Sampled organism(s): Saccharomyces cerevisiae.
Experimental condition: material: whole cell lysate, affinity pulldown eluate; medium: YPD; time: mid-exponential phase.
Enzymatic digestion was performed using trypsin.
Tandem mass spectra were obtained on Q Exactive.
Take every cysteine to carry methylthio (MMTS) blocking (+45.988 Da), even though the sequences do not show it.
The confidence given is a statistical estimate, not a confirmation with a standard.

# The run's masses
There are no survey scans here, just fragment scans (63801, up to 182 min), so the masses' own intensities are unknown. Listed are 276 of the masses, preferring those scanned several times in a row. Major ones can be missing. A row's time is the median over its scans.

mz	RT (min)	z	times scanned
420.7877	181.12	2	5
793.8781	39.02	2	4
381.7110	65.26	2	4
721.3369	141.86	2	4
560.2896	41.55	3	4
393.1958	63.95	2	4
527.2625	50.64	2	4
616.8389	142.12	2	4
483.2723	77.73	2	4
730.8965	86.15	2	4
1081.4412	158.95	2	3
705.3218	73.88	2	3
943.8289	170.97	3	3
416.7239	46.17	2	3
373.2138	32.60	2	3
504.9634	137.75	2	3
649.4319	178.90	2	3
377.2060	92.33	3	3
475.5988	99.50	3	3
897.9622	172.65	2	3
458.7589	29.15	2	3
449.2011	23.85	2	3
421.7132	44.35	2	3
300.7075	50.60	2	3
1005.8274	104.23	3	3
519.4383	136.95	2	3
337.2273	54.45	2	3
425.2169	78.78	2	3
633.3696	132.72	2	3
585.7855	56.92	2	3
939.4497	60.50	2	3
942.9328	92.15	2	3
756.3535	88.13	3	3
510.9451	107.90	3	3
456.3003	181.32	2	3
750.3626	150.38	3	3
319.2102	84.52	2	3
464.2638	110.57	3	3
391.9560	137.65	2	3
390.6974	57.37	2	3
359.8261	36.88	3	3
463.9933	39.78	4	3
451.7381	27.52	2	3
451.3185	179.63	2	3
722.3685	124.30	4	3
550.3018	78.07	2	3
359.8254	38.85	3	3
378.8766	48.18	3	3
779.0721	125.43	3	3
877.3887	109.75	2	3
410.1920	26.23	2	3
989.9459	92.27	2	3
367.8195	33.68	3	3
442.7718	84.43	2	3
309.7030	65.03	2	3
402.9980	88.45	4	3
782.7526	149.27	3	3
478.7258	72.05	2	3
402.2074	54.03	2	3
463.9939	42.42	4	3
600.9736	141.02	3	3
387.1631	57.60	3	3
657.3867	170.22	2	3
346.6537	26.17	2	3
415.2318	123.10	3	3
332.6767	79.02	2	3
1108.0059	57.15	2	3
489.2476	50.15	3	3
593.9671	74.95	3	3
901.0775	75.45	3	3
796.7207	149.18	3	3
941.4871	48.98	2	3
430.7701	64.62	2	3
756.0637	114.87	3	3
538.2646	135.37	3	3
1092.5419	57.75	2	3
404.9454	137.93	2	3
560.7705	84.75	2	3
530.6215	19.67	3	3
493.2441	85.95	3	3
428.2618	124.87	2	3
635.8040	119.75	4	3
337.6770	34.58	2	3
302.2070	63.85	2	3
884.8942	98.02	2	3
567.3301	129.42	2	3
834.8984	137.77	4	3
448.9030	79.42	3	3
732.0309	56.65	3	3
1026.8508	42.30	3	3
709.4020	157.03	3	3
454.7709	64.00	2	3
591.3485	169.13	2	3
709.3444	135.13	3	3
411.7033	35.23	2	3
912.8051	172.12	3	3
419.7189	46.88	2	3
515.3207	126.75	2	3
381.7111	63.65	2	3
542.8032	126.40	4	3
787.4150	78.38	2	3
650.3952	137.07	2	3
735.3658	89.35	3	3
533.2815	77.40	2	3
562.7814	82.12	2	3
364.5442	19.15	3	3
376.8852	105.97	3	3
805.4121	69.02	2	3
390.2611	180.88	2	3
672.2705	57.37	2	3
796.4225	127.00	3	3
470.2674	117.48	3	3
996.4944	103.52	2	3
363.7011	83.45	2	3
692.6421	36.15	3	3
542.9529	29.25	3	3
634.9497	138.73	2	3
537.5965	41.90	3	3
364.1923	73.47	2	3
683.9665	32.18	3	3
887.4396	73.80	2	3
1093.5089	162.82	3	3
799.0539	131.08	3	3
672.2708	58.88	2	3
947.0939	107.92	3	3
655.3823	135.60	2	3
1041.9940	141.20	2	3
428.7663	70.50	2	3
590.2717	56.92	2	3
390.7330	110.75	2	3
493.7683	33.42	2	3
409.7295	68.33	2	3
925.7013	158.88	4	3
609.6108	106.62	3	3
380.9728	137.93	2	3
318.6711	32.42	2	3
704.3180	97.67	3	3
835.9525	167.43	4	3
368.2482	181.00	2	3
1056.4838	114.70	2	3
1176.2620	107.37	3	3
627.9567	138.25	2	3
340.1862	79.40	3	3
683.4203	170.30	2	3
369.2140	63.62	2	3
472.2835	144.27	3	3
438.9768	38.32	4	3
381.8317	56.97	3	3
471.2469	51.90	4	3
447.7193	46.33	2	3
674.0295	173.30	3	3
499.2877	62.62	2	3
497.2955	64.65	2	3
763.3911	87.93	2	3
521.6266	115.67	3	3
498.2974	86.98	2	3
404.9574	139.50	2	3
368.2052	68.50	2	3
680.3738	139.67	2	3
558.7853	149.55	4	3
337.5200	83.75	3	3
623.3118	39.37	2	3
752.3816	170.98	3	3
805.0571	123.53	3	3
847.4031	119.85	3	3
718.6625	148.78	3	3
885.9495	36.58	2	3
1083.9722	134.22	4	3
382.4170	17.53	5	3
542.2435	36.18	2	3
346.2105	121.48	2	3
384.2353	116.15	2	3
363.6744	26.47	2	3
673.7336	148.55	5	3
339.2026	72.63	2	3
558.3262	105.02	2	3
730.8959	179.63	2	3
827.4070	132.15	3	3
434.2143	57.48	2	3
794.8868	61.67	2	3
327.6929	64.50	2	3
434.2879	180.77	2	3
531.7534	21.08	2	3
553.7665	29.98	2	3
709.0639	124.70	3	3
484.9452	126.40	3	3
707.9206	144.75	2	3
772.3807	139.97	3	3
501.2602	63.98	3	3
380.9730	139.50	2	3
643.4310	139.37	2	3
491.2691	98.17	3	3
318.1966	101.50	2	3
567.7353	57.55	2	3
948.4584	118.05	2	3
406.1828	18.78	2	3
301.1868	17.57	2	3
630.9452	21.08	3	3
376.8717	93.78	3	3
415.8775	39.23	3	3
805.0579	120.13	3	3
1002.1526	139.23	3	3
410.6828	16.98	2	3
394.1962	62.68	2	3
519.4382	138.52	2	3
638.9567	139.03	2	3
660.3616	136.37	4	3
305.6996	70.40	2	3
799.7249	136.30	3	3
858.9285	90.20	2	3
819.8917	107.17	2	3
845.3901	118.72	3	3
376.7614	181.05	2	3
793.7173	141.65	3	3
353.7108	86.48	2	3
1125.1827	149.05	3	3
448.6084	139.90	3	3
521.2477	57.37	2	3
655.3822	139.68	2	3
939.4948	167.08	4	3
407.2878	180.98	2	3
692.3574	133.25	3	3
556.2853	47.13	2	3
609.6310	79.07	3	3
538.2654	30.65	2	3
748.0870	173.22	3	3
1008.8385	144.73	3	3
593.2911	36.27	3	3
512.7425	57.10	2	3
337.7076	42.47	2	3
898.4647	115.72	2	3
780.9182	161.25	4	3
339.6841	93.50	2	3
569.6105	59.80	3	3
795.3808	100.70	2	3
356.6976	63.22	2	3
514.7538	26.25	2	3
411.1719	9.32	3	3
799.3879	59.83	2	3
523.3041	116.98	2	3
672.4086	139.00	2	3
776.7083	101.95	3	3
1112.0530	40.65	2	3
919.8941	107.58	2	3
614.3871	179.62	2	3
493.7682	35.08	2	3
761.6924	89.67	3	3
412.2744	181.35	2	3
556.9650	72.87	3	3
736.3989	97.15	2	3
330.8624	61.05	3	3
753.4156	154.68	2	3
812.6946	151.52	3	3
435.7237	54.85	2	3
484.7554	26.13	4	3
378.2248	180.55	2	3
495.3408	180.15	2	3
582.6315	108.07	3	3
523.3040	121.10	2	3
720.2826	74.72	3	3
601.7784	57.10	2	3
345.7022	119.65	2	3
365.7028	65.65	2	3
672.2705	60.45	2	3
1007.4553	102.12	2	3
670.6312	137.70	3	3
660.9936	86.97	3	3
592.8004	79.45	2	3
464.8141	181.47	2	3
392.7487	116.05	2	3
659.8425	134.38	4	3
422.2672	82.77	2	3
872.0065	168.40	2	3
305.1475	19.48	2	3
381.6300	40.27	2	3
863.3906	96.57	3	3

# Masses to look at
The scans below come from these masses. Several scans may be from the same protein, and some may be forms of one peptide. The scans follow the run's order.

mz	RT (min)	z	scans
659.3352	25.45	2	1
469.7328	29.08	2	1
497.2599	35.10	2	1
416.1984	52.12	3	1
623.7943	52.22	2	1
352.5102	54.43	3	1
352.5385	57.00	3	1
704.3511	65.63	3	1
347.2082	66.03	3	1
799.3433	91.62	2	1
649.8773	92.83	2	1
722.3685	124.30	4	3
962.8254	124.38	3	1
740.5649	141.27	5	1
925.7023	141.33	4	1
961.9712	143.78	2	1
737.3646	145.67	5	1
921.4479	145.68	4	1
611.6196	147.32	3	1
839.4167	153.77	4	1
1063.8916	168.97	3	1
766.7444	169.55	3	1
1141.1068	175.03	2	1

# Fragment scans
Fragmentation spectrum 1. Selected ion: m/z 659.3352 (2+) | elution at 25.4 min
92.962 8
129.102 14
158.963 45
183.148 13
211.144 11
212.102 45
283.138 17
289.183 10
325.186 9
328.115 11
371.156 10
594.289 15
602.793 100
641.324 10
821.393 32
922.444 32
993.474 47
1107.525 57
Putative peptide: IPNATTENSKDK
Certainty: high, 90%
Close rivals: none
Ions assigned: 602.793 = y11++, 1107.525 = y10, 993.474 = y9, 212.102 = internal PN, 821.393 = y7, 922.444 = y8, 283.138 = internal PNA, 129.102 = y1-H2O, 183.148 = a2, 211.144 = b2, 325.186 = b3

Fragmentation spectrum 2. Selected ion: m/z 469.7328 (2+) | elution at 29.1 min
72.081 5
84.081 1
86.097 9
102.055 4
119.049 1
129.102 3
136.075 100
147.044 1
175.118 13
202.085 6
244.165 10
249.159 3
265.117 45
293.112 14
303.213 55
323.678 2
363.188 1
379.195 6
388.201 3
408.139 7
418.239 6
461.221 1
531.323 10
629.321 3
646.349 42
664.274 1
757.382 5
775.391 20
Putative peptide: YEDLDKR
Certainty: very high, 99%
Close rivals: none
Ions assigned: 136.075 = imm Y, 303.213 = y2, 265.117 = a2, 646.349 = y5, 775.391 = y6, 293.112 = b2, 175.118 = y1, 531.323 = y4, 86.097 = imm L/I, 408.139 = b3, 418.239 = y3, 379.195 = y6-H2O++, 757.382 = y6-H2O, 102.055 = imm E, 388.201 = y6++, 629.321 = y5-NH3, 323.678 = y5++, 84.081 = imm K-NH3, 461.221 = precursor-NH3++

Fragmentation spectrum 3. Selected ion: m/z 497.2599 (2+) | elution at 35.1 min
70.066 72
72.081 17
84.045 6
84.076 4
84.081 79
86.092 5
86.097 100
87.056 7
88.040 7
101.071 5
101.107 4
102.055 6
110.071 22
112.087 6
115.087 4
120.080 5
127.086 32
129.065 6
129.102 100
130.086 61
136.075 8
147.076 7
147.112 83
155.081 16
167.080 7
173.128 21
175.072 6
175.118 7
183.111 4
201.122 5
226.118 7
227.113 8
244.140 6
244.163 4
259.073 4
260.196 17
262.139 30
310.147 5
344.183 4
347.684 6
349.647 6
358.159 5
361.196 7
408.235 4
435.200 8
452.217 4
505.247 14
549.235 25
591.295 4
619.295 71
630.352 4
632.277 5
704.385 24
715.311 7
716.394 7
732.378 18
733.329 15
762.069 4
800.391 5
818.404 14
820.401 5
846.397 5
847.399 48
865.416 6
Putative peptide: SRFNNLDK
Certainty: very high, 99%
Close rivals: none
Ions assigned: 86.097 = imm L/I, 129.102 = y1-H2O, 147.112 = y1, 84.081 = imm K-NH3, 619.295 = b5, 130.086 = y1-NH3, 847.399 = b7, 262.139 = y2, 704.385 = a6, 732.378 = b6, 505.247 = b4, 227.113 = b2-NH3, 87.056 = imm N, 88.040 = imm D, 112.087 = imm R-NH3, 244.140 = b2, 310.147 = b5++, 120.080 = imm F, 591.295 = a5, 101.107 = imm K

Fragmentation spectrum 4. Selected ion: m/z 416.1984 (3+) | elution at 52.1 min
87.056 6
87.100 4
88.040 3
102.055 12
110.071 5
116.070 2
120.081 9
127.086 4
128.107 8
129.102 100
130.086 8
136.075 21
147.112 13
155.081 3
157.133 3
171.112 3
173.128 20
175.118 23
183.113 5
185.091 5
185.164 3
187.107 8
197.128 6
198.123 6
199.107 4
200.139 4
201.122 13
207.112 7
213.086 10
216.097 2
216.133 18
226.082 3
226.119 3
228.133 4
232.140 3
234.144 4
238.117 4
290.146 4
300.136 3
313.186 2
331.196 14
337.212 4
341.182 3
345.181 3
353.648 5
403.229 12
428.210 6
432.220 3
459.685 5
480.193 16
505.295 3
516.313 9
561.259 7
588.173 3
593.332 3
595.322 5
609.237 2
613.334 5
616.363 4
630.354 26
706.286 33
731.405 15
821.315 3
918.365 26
Putative peptide: ISKPDPECPSK
Certainty: very high, 99%
Close rivals: none
Ions assigned: 129.102 = y1-H2O, 706.286 = y6, 918.365 = y8, 173.128 = a2, 216.133 = y2-H2O, 480.193 = y4, 331.196 = y3, 147.112 = y1, 201.122 = b2, 102.055 = imm E, 130.086 = y1-NH3, 428.210 = internal SKPD, 183.113 = b2-H2O, 459.685 = y8++, 353.648 = y6++, 234.144 = y2, 588.173 = internal PDPEC, 88.040 = imm D, 341.182 = internal KPD, 821.315 = y7, 609.237 = y5, 313.186 = y3-H2O
Probable co-eluting peptide: VTNIIDR (2+, m/z 415.74): 175.118 = y1, 290.146 = y2, 403.229 = y3, 516.313 = y4, 630.354 = y5, 731.405 = y6

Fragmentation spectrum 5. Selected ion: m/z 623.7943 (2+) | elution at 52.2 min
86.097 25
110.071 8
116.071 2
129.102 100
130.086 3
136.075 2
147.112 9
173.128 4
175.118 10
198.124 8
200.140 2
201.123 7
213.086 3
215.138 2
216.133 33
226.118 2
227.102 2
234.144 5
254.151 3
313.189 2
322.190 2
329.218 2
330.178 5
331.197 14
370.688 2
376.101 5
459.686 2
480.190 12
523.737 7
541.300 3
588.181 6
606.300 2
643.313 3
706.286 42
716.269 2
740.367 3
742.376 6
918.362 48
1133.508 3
The same neutral mass as scan 4, at another charge and at about the same time. Recurring here: scan 4's b2, y1, y2, y3, y4, y6, y8 and y8++.
Putative peptide: ISKPDPECPSK
Certainty: very high, 99%
Close rivals: none
Ions assigned: 129.102 = y1-H2O, 918.362 = y8, 706.286 = y6, 216.133 = y2-H2O, 86.097 = imm L/I, 331.197 = y3, 480.190 = y4, 147.112 = y1, 201.123 = b2, 523.737 = y9++, 588.181 = internal PDPEC, 234.144 = y2, 376.101 = internal PEC, 173.128 = a2, 130.086 = y1-NH3, 541.300 = b5, 213.086 = internal PD, 1133.508 = y10, 459.686 = y8++, 227.102 = internal PE, 329.218 = b3, 313.189 = y3-H2O

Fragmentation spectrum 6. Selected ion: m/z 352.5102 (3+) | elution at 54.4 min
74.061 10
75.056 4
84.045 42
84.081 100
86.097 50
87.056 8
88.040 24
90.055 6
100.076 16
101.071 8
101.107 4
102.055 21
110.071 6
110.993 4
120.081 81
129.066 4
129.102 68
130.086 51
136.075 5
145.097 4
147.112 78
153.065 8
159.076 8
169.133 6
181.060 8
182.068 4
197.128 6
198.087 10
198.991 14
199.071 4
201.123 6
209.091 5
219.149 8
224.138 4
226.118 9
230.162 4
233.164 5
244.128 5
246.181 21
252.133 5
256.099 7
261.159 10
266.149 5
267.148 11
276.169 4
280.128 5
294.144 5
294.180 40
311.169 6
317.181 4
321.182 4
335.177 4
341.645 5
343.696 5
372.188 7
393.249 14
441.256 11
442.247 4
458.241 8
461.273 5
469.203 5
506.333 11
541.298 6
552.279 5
Putative peptide: DKQNEFFK
Certainty: very high, 98%
Close rivals: none
Ions assigned: 84.081 = imm K-NH3, 120.081 = imm F, 147.112 = y1, 129.102 = y1-H2O, 130.086 = y1-NH3, 84.045 = imm E-H2O, 294.180 = y2, 88.040 = a1, 102.055 = imm E, 441.256 = y3, 74.061 = y1++, 226.118 = b2-H2O, 101.071 = imm Q, 87.056 = imm N, 372.188 = b3, 244.128 = b2, 552.279 = y4-H2O, 469.203 = b4-NH3, 276.169 = y2-H2O, 101.107 = imm K

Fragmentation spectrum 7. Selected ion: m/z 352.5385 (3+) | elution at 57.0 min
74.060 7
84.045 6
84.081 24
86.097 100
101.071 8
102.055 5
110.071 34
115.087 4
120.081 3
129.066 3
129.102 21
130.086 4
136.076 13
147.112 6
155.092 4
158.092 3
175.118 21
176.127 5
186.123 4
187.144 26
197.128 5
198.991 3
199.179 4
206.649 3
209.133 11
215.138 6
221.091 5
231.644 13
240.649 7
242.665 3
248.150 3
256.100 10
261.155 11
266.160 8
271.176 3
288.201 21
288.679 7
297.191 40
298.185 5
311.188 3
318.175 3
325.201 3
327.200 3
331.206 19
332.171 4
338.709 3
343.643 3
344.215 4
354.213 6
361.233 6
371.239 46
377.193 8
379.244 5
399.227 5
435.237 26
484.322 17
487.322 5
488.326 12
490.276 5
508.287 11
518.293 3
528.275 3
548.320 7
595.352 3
Putative peptide: HKLEIM(ox)LR
Certainty: very high, 99%
Close rivals: none
Ions assigned: 86.097 = imm L/I, 371.239 = y3-CH4SO, 110.071 = imm H, 435.237 = y3, 84.081 = imm K-NH3, 288.201 = y2, 175.118 = y1, 331.206 = precursor-CH4SO+++, 484.322 = y4-CH4SO, 508.287 = b4, 266.160 = b2, 548.320 = y4, 84.045 = imm E-H2O, 361.233 = b3-H2O, 490.276 = b4-H2O, 102.055 = imm E, 379.244 = b3, 158.092 = y1-NH3, 311.188 = b5++, 248.150 = b2-H2O, 271.176 = y2-NH3

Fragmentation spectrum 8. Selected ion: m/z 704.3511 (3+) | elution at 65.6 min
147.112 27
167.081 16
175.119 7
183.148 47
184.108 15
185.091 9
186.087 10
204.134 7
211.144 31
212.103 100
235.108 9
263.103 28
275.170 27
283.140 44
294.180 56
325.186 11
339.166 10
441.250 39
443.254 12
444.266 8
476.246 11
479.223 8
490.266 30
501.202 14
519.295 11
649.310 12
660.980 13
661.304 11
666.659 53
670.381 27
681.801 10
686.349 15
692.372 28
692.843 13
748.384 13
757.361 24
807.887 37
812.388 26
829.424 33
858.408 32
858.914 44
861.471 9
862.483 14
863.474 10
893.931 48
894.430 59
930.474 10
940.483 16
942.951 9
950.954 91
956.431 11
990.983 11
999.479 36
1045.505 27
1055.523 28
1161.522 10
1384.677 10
Compared with scan 1, the neutral mass is about 793.38 Da heavier. Recurring here: scan 1's b2 and b3. Shifted by that mass, divided by the ion's charge: scan 1's y11++ to 999.479 (y17++ here).
Putative peptide: IPNATTENSKDKQNEFFK
Certainty: very high, 99%
Close rivals: none
Ions assigned: 212.103 = internal PN, 950.954 = y16++, 894.430 = y15++ isotope, 294.180 = y2, 893.931 = y15++, 183.148 = a2, 858.914 = y14++ isotope, 283.140 = internal PNA, 441.250 = y3, 807.887 = y13++, 999.479 = y17++, 858.408 = y14++, 211.144 = b2, 1055.523 = y8, 147.112 = y1, 812.388 = y6, 757.361 = y12++, 940.483 = y7, 184.108 = internal PN-CO, 692.843 = y11++, 325.186 = b3, 1384.677 = y11, 186.087 = internal NA

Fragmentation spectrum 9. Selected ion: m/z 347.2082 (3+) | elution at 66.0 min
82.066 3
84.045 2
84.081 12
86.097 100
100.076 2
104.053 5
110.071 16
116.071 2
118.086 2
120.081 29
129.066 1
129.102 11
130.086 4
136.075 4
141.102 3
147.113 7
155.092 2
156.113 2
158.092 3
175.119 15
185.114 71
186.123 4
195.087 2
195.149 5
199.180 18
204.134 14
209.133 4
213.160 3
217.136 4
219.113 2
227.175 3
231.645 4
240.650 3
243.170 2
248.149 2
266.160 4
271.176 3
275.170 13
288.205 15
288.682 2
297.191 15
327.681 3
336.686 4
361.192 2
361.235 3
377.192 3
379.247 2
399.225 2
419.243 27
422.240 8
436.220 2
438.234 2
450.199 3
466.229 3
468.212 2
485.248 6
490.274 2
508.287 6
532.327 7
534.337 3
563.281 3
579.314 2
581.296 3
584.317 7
Against scan 7, the neutral mass is about 15.99 Da lighter. Recurring here: scan 7's b2, b3, b4, y1 and y2. Moved by the same mass: that scan's y3 to 419.243, y4 to 532.327.
Putative peptide: HKLEIMLR
Certainty: very high, 99%
Close rivals: none
Ions assigned: 86.097 = imm L/I, 419.243 = y3, 110.071 = imm H, 175.119 = y1, 288.205 = y2, 84.081 = imm K-NH3, 532.327 = y4, 508.287 = b4, 104.053 = imm M, 266.160 = b2, 271.176 = y2-NH3, 361.235 = b3-H2O, 158.092 = y1-NH3, 84.045 = imm E-H2O, 490.274 = b4-H2O, 379.247 = b3, 248.149 = b2-H2O

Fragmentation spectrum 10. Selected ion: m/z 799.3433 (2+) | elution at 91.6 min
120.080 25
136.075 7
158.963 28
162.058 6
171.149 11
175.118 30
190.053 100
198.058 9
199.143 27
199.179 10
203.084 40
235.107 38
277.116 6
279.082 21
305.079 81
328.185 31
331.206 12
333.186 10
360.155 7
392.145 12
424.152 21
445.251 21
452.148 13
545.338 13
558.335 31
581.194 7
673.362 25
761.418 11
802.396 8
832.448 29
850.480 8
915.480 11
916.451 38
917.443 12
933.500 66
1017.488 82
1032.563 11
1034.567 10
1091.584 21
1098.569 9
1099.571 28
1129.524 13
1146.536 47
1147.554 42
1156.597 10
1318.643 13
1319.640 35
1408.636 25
Putative peptide: (ac)-M(ox)DFETNEDINGVR
Certainty: very high, 99%
Close rivals: none
Ions assigned: 190.053 = b1, 1017.488 = y9, 305.079 = b2, 1146.536 = y10, 916.451 = y8, 558.335 = y5, 175.118 = y1, 120.080 = imm F, 673.362 = y6, 1408.636 = y12, 445.251 = y4, 424.152 = a3, 1129.524 = y10-NH3, 452.148 = b3, 392.145 = internal DFE, 331.206 = y3, 802.396 = y7, 581.194 = b4, 277.116 = internal FE, 162.058 = a1

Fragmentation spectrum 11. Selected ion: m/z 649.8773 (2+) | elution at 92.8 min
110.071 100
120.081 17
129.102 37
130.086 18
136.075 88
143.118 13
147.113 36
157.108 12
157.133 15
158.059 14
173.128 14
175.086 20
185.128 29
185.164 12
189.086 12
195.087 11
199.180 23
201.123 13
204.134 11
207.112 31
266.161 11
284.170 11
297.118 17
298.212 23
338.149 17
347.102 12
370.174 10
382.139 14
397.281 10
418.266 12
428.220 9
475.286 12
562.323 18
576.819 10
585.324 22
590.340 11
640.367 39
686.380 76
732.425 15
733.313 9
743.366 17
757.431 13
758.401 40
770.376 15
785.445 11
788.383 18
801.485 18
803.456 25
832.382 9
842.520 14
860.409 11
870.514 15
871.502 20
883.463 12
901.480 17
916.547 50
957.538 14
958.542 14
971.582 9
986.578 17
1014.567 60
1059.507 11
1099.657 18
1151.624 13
Putative peptide: RPSVIGFLSGHK via the M+1 peak
Certainty: moderate, 65%
Close rivals: none
Ions assigned: 110.071 = imm H, 1014.567 = b10, 640.367 = precursor-H2O++, 129.102 = y1-H2O, 147.113 = y1, 130.086 = y1-NH3, 120.081 = imm F, 870.514 = b8, 842.520 = a8, 958.542 = b9 isotope, 957.538 = b9, 757.431 = b7, 1151.624 = b11, 266.161 = y2-H2O, 284.170 = y2, 428.220 = y4

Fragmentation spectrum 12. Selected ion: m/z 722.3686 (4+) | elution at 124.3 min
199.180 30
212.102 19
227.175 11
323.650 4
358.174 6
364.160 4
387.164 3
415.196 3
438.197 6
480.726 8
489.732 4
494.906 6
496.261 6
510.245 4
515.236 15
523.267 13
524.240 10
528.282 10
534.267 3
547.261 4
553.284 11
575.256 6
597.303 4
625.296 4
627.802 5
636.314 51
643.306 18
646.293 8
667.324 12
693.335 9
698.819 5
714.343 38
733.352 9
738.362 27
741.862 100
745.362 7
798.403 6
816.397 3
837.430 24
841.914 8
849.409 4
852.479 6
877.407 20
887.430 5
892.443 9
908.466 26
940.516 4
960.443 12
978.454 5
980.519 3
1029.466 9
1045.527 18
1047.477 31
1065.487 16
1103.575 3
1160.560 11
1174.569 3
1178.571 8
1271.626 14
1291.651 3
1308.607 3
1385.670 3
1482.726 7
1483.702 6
Putative peptide: IIPPYGIDAYTSIPNPEHAVANGPSHR
Certainty: very high, 99%
Close rivals: none
Ions assigned: 741.862 = y14++, 636.314 = y12++, 199.180 = a2, 738.362 = y7, 908.466 = y9, 837.430 = y8, 212.102 = internal PN, 643.306 = internal PPYGID, 1045.527 = y10, 1271.626 = y12, 523.267 = y10++, 667.324 = y6, 227.175 = b2, 553.284 = y5, 528.282 = internal PPYGI, 892.443 = y17++, 693.335 = y13++, 733.352 = y14-NH3++, 646.293 = internal PNPEHA, 841.914 = y16++, 1482.726 = y14, 358.174 = internal PPY, 494.906 = y14+++, 575.256 = internal PNPEH, 438.197 = internal PNPE, 496.261 = y4, 798.403 = y15++, 627.802 = y12-NH3++, 887.430 = y25+++, 364.160 = internal PEH, 940.516 = b9, 415.196 = internal PPYG, 1174.569 = y11, 534.267 = internal PEHAV, 1385.670 = y13, 1103.575 = b10, 1291.651 = b12

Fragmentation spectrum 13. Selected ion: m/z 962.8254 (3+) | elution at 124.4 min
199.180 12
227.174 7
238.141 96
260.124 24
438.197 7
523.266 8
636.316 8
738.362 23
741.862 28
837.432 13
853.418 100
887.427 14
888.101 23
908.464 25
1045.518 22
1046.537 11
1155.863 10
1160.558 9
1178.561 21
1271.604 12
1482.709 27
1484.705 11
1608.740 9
Same neutral mass as scan 12, in a different charge state and at about the same time. Recurring here: scan 12's y9, y10, y10++, y12, y12++, y14, y14++ and y25+++.
Putative peptide: IIPPYGIDAYTSIPNPEHAVANGPSHR
Certainty: high, 90%
Close rivals: none
Ions assigned: 741.862 = y14++, 1482.709 = y14, 908.464 = y9, 738.362 = y7, 1045.518 = y10, 887.427 = y25+++, 837.432 = y8, 1271.604 = y12, 199.180 = a2, 523.266 = y10++, 636.316 = y12++, 227.174 = b2, 438.197 = internal PNPE

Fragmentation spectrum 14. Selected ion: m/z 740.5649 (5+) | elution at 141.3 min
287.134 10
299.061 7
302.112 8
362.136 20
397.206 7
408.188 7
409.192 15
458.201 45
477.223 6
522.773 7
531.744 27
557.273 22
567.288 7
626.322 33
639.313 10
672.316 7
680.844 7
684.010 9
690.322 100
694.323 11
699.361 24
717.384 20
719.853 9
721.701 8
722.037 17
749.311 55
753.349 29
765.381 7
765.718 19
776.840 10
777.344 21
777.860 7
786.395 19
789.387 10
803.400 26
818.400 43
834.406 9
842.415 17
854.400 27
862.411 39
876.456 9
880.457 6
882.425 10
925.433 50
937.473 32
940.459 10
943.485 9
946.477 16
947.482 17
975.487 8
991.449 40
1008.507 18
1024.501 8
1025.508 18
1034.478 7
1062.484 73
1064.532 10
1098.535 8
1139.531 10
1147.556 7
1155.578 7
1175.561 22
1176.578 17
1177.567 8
Putative peptide: GDREYQLEALTEMLTGQKPTGPGGAASHLPNAM(ox)NK
Certainty: high, 90%
Close rivals: none
Ions assigned: 690.322 = y6, 1062.484 = b9, 749.311 = b6, 458.201 = b4, 818.400 = y17++, 991.449 = b8, 862.411 = b7, 626.322 = y6-CH4SO, 937.473 = y19-H2O++, 531.744 = b9++, 803.400 = y7, 1175.561 = b10, 362.136 = internal TEM, 786.395 = y7-NH3, 1025.508 = y21++, 722.037 = y22+++ isotope, 946.477 = y19++, 694.323 = b12-H2O++, 940.459 = y8, 287.134 = internal TGQ, 834.406 = a7, 684.010 = y21+++, 1098.535 = y10, 721.701 = y22+++, 408.188 = y3, 1147.556 = y23++, 765.381 = y23+++

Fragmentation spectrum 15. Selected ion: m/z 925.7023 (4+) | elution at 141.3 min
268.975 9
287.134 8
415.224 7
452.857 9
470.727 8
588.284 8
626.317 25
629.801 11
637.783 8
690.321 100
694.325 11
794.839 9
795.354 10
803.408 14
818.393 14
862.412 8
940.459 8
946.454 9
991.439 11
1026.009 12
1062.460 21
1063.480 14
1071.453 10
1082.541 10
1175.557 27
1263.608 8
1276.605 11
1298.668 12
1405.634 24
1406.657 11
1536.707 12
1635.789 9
Putative peptide: GDREYQLEALTEMLTGQKPTGPGGAASHLPNAM(ox)NK via the M+1 peak
Certainty: moderate, 80%
Close rivals: GDREYQLEALTEMLTGQ(deam)KPTGPGGAASHLPNAM(ox)NK - very low, 10%
Deamidation and a 13C precursor both add about 1 Da.
Ions assigned under the best match: 690.321 = y6, 1175.557 = b10, 626.317 = y6-CH4SO, 1405.634 = b12, 1062.460 = b9, 818.393 = y17++, 803.408 = y7, 1536.707 = b13, 991.439 = b8, 694.325 = b12-H2O++, 629.801 = b11-H2O++, 1276.605 = b11, 1635.789 = y17, 946.454 = y28+++, 940.459 = y8, 287.134 = internal TGQ, 862.412 = b7, 588.284 = b10++, 470.727 = y8++, 415.224 = y4-CH4SO

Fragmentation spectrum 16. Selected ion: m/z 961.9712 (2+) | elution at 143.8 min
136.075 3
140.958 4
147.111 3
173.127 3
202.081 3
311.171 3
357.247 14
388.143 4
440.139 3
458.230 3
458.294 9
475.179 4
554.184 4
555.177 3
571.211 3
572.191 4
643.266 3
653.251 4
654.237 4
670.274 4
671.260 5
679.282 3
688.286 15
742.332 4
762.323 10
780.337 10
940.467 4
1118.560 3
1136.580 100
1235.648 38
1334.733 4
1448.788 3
Putative peptide: SDANSNVVPVGCLYTPLK
Certainty: very high, 99%
Close rivals: none
Ions assigned: 1136.580 = y10, 1235.648 = y11, 688.286 = b7, 357.247 = y3, 458.294 = y4, 671.260 = b7-NH3, 388.143 = b4, 940.467 = y8, 572.191 = b6-NH3, 670.274 = b7-H2O, 1334.733 = y12, 475.179 = b5, 1118.560 = y10-H2O, 202.081 = internal NS, 1448.788 = y13, 571.211 = b6-H2O, 136.075 = imm Y, 147.111 = y1

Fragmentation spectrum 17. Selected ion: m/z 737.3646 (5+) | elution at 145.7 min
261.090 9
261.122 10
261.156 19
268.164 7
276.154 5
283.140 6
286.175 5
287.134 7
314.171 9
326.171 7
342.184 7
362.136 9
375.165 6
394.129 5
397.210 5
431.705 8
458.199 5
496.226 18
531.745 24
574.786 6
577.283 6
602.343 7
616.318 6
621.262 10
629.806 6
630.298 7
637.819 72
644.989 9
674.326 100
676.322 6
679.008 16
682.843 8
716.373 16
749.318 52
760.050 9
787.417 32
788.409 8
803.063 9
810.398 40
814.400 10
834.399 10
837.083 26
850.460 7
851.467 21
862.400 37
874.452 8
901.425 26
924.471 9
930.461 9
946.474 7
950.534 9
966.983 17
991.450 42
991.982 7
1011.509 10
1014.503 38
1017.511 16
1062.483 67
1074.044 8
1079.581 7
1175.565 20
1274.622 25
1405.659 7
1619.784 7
Against scan 14, this peptide measures about 16.00 Da lighter. Recurring here: that scan's b4, b6, b7, b8, b9, b9++ and b10. Shifted by that mass, divided by the ion's charge: that scan's y6 to 674.326, y7 to 787.417, y8 to 924.471, y17++ to 810.398, y21++ to 1017.511.
Putative peptide: GDREYQLEALTEMLTGQKPTGPGGAASHLPNAMNK
Certainty: very high, 99%
Close rivals: none
Ions assigned: 674.326 = y6, 1062.483 = b9, 749.318 = b6, 991.450 = b8, 810.398 = y17++, 862.400 = b7, 787.417 = y7, 531.745 = b9++, 1175.565 = b10, 261.156 = y2, 496.226 = b8++, 966.983 = y20++, 716.373 = y22+++, 1017.511 = y21++, 621.262 = b5, 1011.509 = y9, 314.171 = internal LEA, 924.471 = y8, 760.050 = y23+++, 803.063 = y24+++, 261.090 = internal EM, 362.136 = internal TEM, 644.989 = y20+++, 874.452 = y18++, 1074.044 = y22++, 682.843 = y14++, 431.705 = b7++, 630.298 = b11-NH3++, 287.134 = internal TGQ, 1405.659 = b12, 268.164 = internal ALT-H2O, 1619.784 = y17, 283.140 = internal PNA, 375.165 = b6++, 629.806 = b11-H2O++, 577.283 = y5, 458.199 = b4, 286.175 = internal ALT

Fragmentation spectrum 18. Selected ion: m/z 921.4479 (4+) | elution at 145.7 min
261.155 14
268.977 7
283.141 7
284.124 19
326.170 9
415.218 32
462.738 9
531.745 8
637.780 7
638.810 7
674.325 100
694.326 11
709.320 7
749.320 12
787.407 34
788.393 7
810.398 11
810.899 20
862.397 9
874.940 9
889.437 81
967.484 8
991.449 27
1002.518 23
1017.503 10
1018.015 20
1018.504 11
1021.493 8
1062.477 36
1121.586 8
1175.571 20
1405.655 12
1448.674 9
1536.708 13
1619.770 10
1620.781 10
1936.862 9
The same neutral mass as scan 17, in a different charge state and at about the same time. Shared peaks include scan 17's b10, b12, y2, y6, y7, y17, y17++ and y21++.
Putative peptide: GDREYQLEALTEMLTGQKPTGPGGAASHLPNAMNK
Certainty: high, 90%
Close rivals: none
Ions assigned: 674.325 = y6, 1062.477 = b9, 787.407 = y7, 415.218 = internal EALT, 991.449 = b8, 1175.571 = b10, 810.899 = y17++ isotope, 261.155 = y2, 1536.708 = b13, 749.320 = b6, 1405.655 = b12, 810.398 = y17++, 694.326 = b12-H2O++, 1620.781 = y17 isotope, 1017.503 = y21++, 1619.770 = y17, 862.397 = b7, 462.738 = y8++, 1448.674 = b28++, 531.745 = b9++, 638.810 = b11++, 283.141 = internal PNA

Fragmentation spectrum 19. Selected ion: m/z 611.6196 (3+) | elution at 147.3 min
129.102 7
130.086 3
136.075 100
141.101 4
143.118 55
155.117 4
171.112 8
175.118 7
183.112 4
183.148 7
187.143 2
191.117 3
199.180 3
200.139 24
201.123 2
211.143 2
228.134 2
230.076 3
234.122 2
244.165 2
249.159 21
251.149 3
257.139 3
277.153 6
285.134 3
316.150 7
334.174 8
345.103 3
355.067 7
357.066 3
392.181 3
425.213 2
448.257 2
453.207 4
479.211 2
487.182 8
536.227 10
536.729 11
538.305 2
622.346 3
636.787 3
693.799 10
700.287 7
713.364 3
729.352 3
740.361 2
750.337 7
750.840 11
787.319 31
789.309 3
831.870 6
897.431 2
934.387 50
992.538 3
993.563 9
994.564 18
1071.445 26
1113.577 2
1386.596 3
Putative peptide: GLYLDSLHFSNVYCR
Certainty: very high, 99%
Close rivals: none
Ions assigned: 136.075 = imm Y, 143.118 = a2, 934.387 = y7, 787.319 = y6, 1071.445 = y8, 249.159 = internal LY-CO, 750.840 = y12++ isotope, 536.729 = y8++ isotope, 693.799 = y11++, 536.227 = y8++, 171.112 = b2, 334.174 = b3, 487.182 = y3, 700.287 = y5, 175.118 = y1, 316.150 = internal LDS, 750.337 = y12++, 277.153 = internal LY, 831.870 = y13++, 183.112 = internal SL-H2O, 453.207 = internal DSLH, 257.139 = internal HF-CO, 1386.596 = y11, 251.149 = internal LH, 285.134 = internal HF, 392.181 = internal YLD, 479.211 = internal YLDS, 201.123 = internal SL

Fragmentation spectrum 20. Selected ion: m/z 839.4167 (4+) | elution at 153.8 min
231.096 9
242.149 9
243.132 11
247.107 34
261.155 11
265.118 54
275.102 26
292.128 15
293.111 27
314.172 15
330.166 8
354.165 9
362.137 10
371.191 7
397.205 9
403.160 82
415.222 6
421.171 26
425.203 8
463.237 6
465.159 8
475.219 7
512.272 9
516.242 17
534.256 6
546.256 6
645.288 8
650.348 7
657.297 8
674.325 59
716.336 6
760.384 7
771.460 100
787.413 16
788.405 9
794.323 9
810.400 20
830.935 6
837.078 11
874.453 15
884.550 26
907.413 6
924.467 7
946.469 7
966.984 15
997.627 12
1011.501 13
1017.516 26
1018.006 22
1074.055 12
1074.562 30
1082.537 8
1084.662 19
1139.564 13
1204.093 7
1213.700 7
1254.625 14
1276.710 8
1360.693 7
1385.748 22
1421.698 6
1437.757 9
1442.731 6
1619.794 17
Relative to scan 18, the neutral mass is about 328.12 Da lighter. Shared peaks include that scan's y2, y6, y7, y17, y17++ and y21++.
Putative peptide: EYQLEALTEMLTGQKPTGPGGAASHLPNAMNK
Certainty: very high, 99%
Close rivals: none
Ions assigned: 403.160 = b3-H2O, 674.325 = y6, 265.118 = a2, 1074.562 = y22++ isotope, 293.111 = b2, 1017.516 = y21++, 421.171 = b3, 275.102 = b2-H2O, 810.400 = y17++, 1619.794 = y17, 516.242 = b4-H2O, 787.413 = y7, 314.172 = internal LEA, 874.453 = y18++, 292.128 = internal YQ, 966.984 = y20++, 1254.625 = y25++, 1139.564 = y23++, 1011.501 = y9, 1074.055 = y22++, 261.155 = y2, 243.132 = internal LE, 362.137 = internal TEM, 231.096 = internal TE, 242.149 = internal QL, 1082.537 = y10, 657.297 = y6-NH3, 645.288 = b5-H2O, 1204.093 = y24++, 371.191 = internal QLE, 475.219 = internal LTEM, 924.467 = y8, 415.222 = internal EALT, 463.237 = y4, 1421.698 = y15, 716.336 = b6-H2O, 534.256 = b4

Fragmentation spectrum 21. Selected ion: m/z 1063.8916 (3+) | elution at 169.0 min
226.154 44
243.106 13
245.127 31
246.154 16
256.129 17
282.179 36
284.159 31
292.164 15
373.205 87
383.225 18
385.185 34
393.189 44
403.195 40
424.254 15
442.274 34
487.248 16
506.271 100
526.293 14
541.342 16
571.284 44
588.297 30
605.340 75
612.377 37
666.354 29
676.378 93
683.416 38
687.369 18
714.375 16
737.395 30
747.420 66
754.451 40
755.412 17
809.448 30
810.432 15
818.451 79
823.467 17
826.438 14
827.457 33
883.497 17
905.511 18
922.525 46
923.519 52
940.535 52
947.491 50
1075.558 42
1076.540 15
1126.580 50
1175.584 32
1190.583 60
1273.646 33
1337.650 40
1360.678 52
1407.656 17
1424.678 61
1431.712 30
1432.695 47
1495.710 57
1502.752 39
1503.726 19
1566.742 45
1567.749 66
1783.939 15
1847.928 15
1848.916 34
Putative peptide: VTTVANQLLPFGTPAIAASFDQEAAAVLM(ox)AR
Certainty: very high, 99%
Close rivals: none
Ions assigned: 506.271 = y4, 676.378 = y6, 373.205 = internal TTVA, 818.451 = y8, 605.340 = y5, 1567.749 = y15 isotope, 747.420 = y7, 1424.678 = y13, 1190.583 = y11, 1495.710 = y14, 940.535 = b9, 923.519 = b9-NH3, 1360.678 = y13-CH4SO, 1126.580 = y11-CH4SO, 947.491 = y9, 922.525 = b9-H2O, 1566.742 = y15, 393.189 = y3, 571.284 = internal PFGTPA, 1075.558 = y10, 754.451 = y8-CH4SO, 1337.650 = y12, 403.195 = internal PFGT, 1502.752 = y15-CH4SO, 683.416 = y7-CH4SO, 612.377 = y6-CH4SO, 282.179 = internal PAI, 442.274 = y4-CH4SO, 827.457 = b8, 1273.646 = y12-CH4SO, 284.159 = b3-H2O, 245.127 = y4-NH3++, 1431.712 = y14-CH4SO, 809.448 = b8-H2O, 383.225 = b4-H2O, 256.129 = internal GTP, 1407.656 = y13-NH3, 883.497 = y9-CH4SO, 246.154 = y2, 714.375 = b7, 541.342 = y5-CH4SO, 424.254 = internal PAIAA, 810.432 = b8-NH3, 1847.928 = y18, 243.106 = internal NQ

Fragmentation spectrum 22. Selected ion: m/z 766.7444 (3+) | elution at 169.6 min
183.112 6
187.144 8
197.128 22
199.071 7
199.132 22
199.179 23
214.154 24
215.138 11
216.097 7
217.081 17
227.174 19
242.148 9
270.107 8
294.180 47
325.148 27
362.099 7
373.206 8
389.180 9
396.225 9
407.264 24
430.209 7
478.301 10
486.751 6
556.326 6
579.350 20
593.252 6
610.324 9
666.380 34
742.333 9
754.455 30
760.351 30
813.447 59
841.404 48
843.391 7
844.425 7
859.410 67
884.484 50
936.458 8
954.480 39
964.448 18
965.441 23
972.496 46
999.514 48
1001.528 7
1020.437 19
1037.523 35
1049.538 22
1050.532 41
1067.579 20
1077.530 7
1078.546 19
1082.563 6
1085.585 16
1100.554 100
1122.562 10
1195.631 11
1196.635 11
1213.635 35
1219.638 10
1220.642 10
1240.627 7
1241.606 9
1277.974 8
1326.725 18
Putative peptide: QLTDSTGGVLLLTDAFSTAIFK
Certainty: very high, 99%
Close rivals: none
Ions assigned: 1100.554 = y10, 859.410 = b9, 813.447 = y7, 884.484 = y8, 841.404 = b9-H2O, 999.514 = y9, 294.180 = y2, 972.496 = b10, 954.480 = b10-H2O, 1213.635 = y11, 666.380 = y6, 760.351 = b8, 407.264 = y3, 214.154 = a2, 199.179 = internal LL-CO, 197.128 = internal LT-H2O, 579.350 = y5, 1067.579 = b11-H2O, 227.174 = internal LL, 1326.725 = y12, 217.081 = internal TD, 1085.585 = b11, 1196.635 = y11-H2O isotope, 215.138 = internal LT, 1195.631 = y11-H2O, 478.301 = y4, 742.333 = b8-H2O, 242.148 = b2, 373.206 = internal STAI, 187.144 = internal LT-CO, 216.097 = internal TGG, 199.071 = internal TD-H2O

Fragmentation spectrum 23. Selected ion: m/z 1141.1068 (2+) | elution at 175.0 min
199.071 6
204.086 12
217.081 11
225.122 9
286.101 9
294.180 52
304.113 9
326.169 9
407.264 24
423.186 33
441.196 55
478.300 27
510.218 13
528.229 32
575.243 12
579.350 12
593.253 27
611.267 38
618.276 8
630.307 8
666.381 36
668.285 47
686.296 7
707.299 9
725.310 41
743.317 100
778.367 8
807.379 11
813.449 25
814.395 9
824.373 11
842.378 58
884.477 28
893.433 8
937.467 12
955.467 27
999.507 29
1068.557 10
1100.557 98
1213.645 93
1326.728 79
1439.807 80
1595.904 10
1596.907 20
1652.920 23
Relative to scan 22, the neutral mass is about 17.01 Da lighter. The peaks in common include that scan's y5, y6, y7, y8, y9, y10, y11 and y12. Moved by the same mass: scan 22's b9 to 842.378, b10 to 955.467, b11 to 1068.557.
Putative peptide: (pyro)-QLTDSTGGVLLLTDAFSTAIFK
Certainty: very high, 99%
Close rivals: none
Ions assigned: 743.317 = b8, 1100.557 = y10, 1213.645 = y11, 1439.807 = y13, 1326.728 = y12, 842.378 = b9, 441.196 = b4, 294.180 = y2, 668.285 = b7-H2O, 725.310 = b8-H2O, 611.267 = b6-H2O, 666.381 = y6, 423.186 = b4-H2O, 528.229 = b5, 999.507 = y9, 884.477 = y8, 955.467 = b10, 478.300 = y4, 813.449 = y7, 407.264 = y3, 1652.920 = y16, 510.218 = b5-H2O, 937.467 = b10-H2O, 579.350 = y5, 824.373 = b9-H2O, 217.081 = internal TD, 1068.557 = b11, 1595.904 = y15, 286.101 = internal TDS-H2O, 814.395 = a9, 326.169 = b3, 304.113 = internal TDS, 225.122 = b2, 686.296 = b7, 199.071 = internal TD-H2O

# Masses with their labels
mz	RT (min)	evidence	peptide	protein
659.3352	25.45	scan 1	IPNATTENSKDK	ECM21
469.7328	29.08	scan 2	YEDLDKR	ECM21
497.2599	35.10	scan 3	SRFNNLDK	ECM21
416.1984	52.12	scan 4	ISKPDPECPSK	ECM21
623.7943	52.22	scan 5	ISKPDPECPSK	ECM21
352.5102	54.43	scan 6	DKQNEFFK	ECM21
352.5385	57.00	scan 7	HKLEIM(ox)LR	ECM21
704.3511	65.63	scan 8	IPNATTENSKDKQNEFFK	ECM21
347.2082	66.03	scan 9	HKLEIMLR	ECM21
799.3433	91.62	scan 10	(ac)-M(ox)DFETNEDINGVR	SEC23
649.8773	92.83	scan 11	RPSVIGFLSGHK via the M+1 peak (uncertain)	ECM21, if the peptide is right
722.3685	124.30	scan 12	IIPPYGIDAYTSIPNPEHAVANGPSHR	ECM21
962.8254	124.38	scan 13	IIPPYGIDAYTSIPNPEHAVANGPSHR	ECM21
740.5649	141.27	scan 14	GDREYQLEALTEMLTGQKPTGPGGAASHLPNAM(ox)NK	SEC23
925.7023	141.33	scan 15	GDREYQLEALTEMLTGQKPTGPGGAASHLPNAM(ox)NK via the M+1 peak (uncertain)	SEC23
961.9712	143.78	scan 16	SDANSNVVPVGCLYTPLK	SEC23
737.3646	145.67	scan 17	GDREYQLEALTEMLTGQKPTGPGGAASHLPNAMNK	SEC23
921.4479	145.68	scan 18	GDREYQLEALTEMLTGQKPTGPGGAASHLPNAMNK	SEC23
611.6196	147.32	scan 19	GLYLDSLHFSNVYCR	ECM21
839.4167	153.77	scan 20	EYQLEALTEMLTGQKPTGPGGAASHLPNAMNK	SEC23
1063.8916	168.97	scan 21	VTTVANQLLPFGTPAIAASFDQEAAAVLM(ox)AR	SEC23
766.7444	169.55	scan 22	QLTDSTGGVLLLTDAFSTAIFK	SEC23
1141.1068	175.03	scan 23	(pyro)-QLTDSTGGVLLLTDAFSTAIFK	SEC23

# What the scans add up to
- Scans 1, 2, 3, 4, 5, 6, 7, 8, 9, 12, 13 and 19: 9 peptides of Protein ECM21 (ECM21, P38167). These scans cover residues 736-742, 746-772, 826-859, 1017-1024 and 1053-1070 of its 1117 residues. Scan 11 may belong here too.
- Scans 10, 14, 15, 16, 17, 18, 20, 21, 22 and 23: 6 peptides of Protein transport protein SEC23 (SEC23, P15303). These scans cover residues 1-13, 24-41, 184-218, 360-381 and 504-534 of its 768 residues.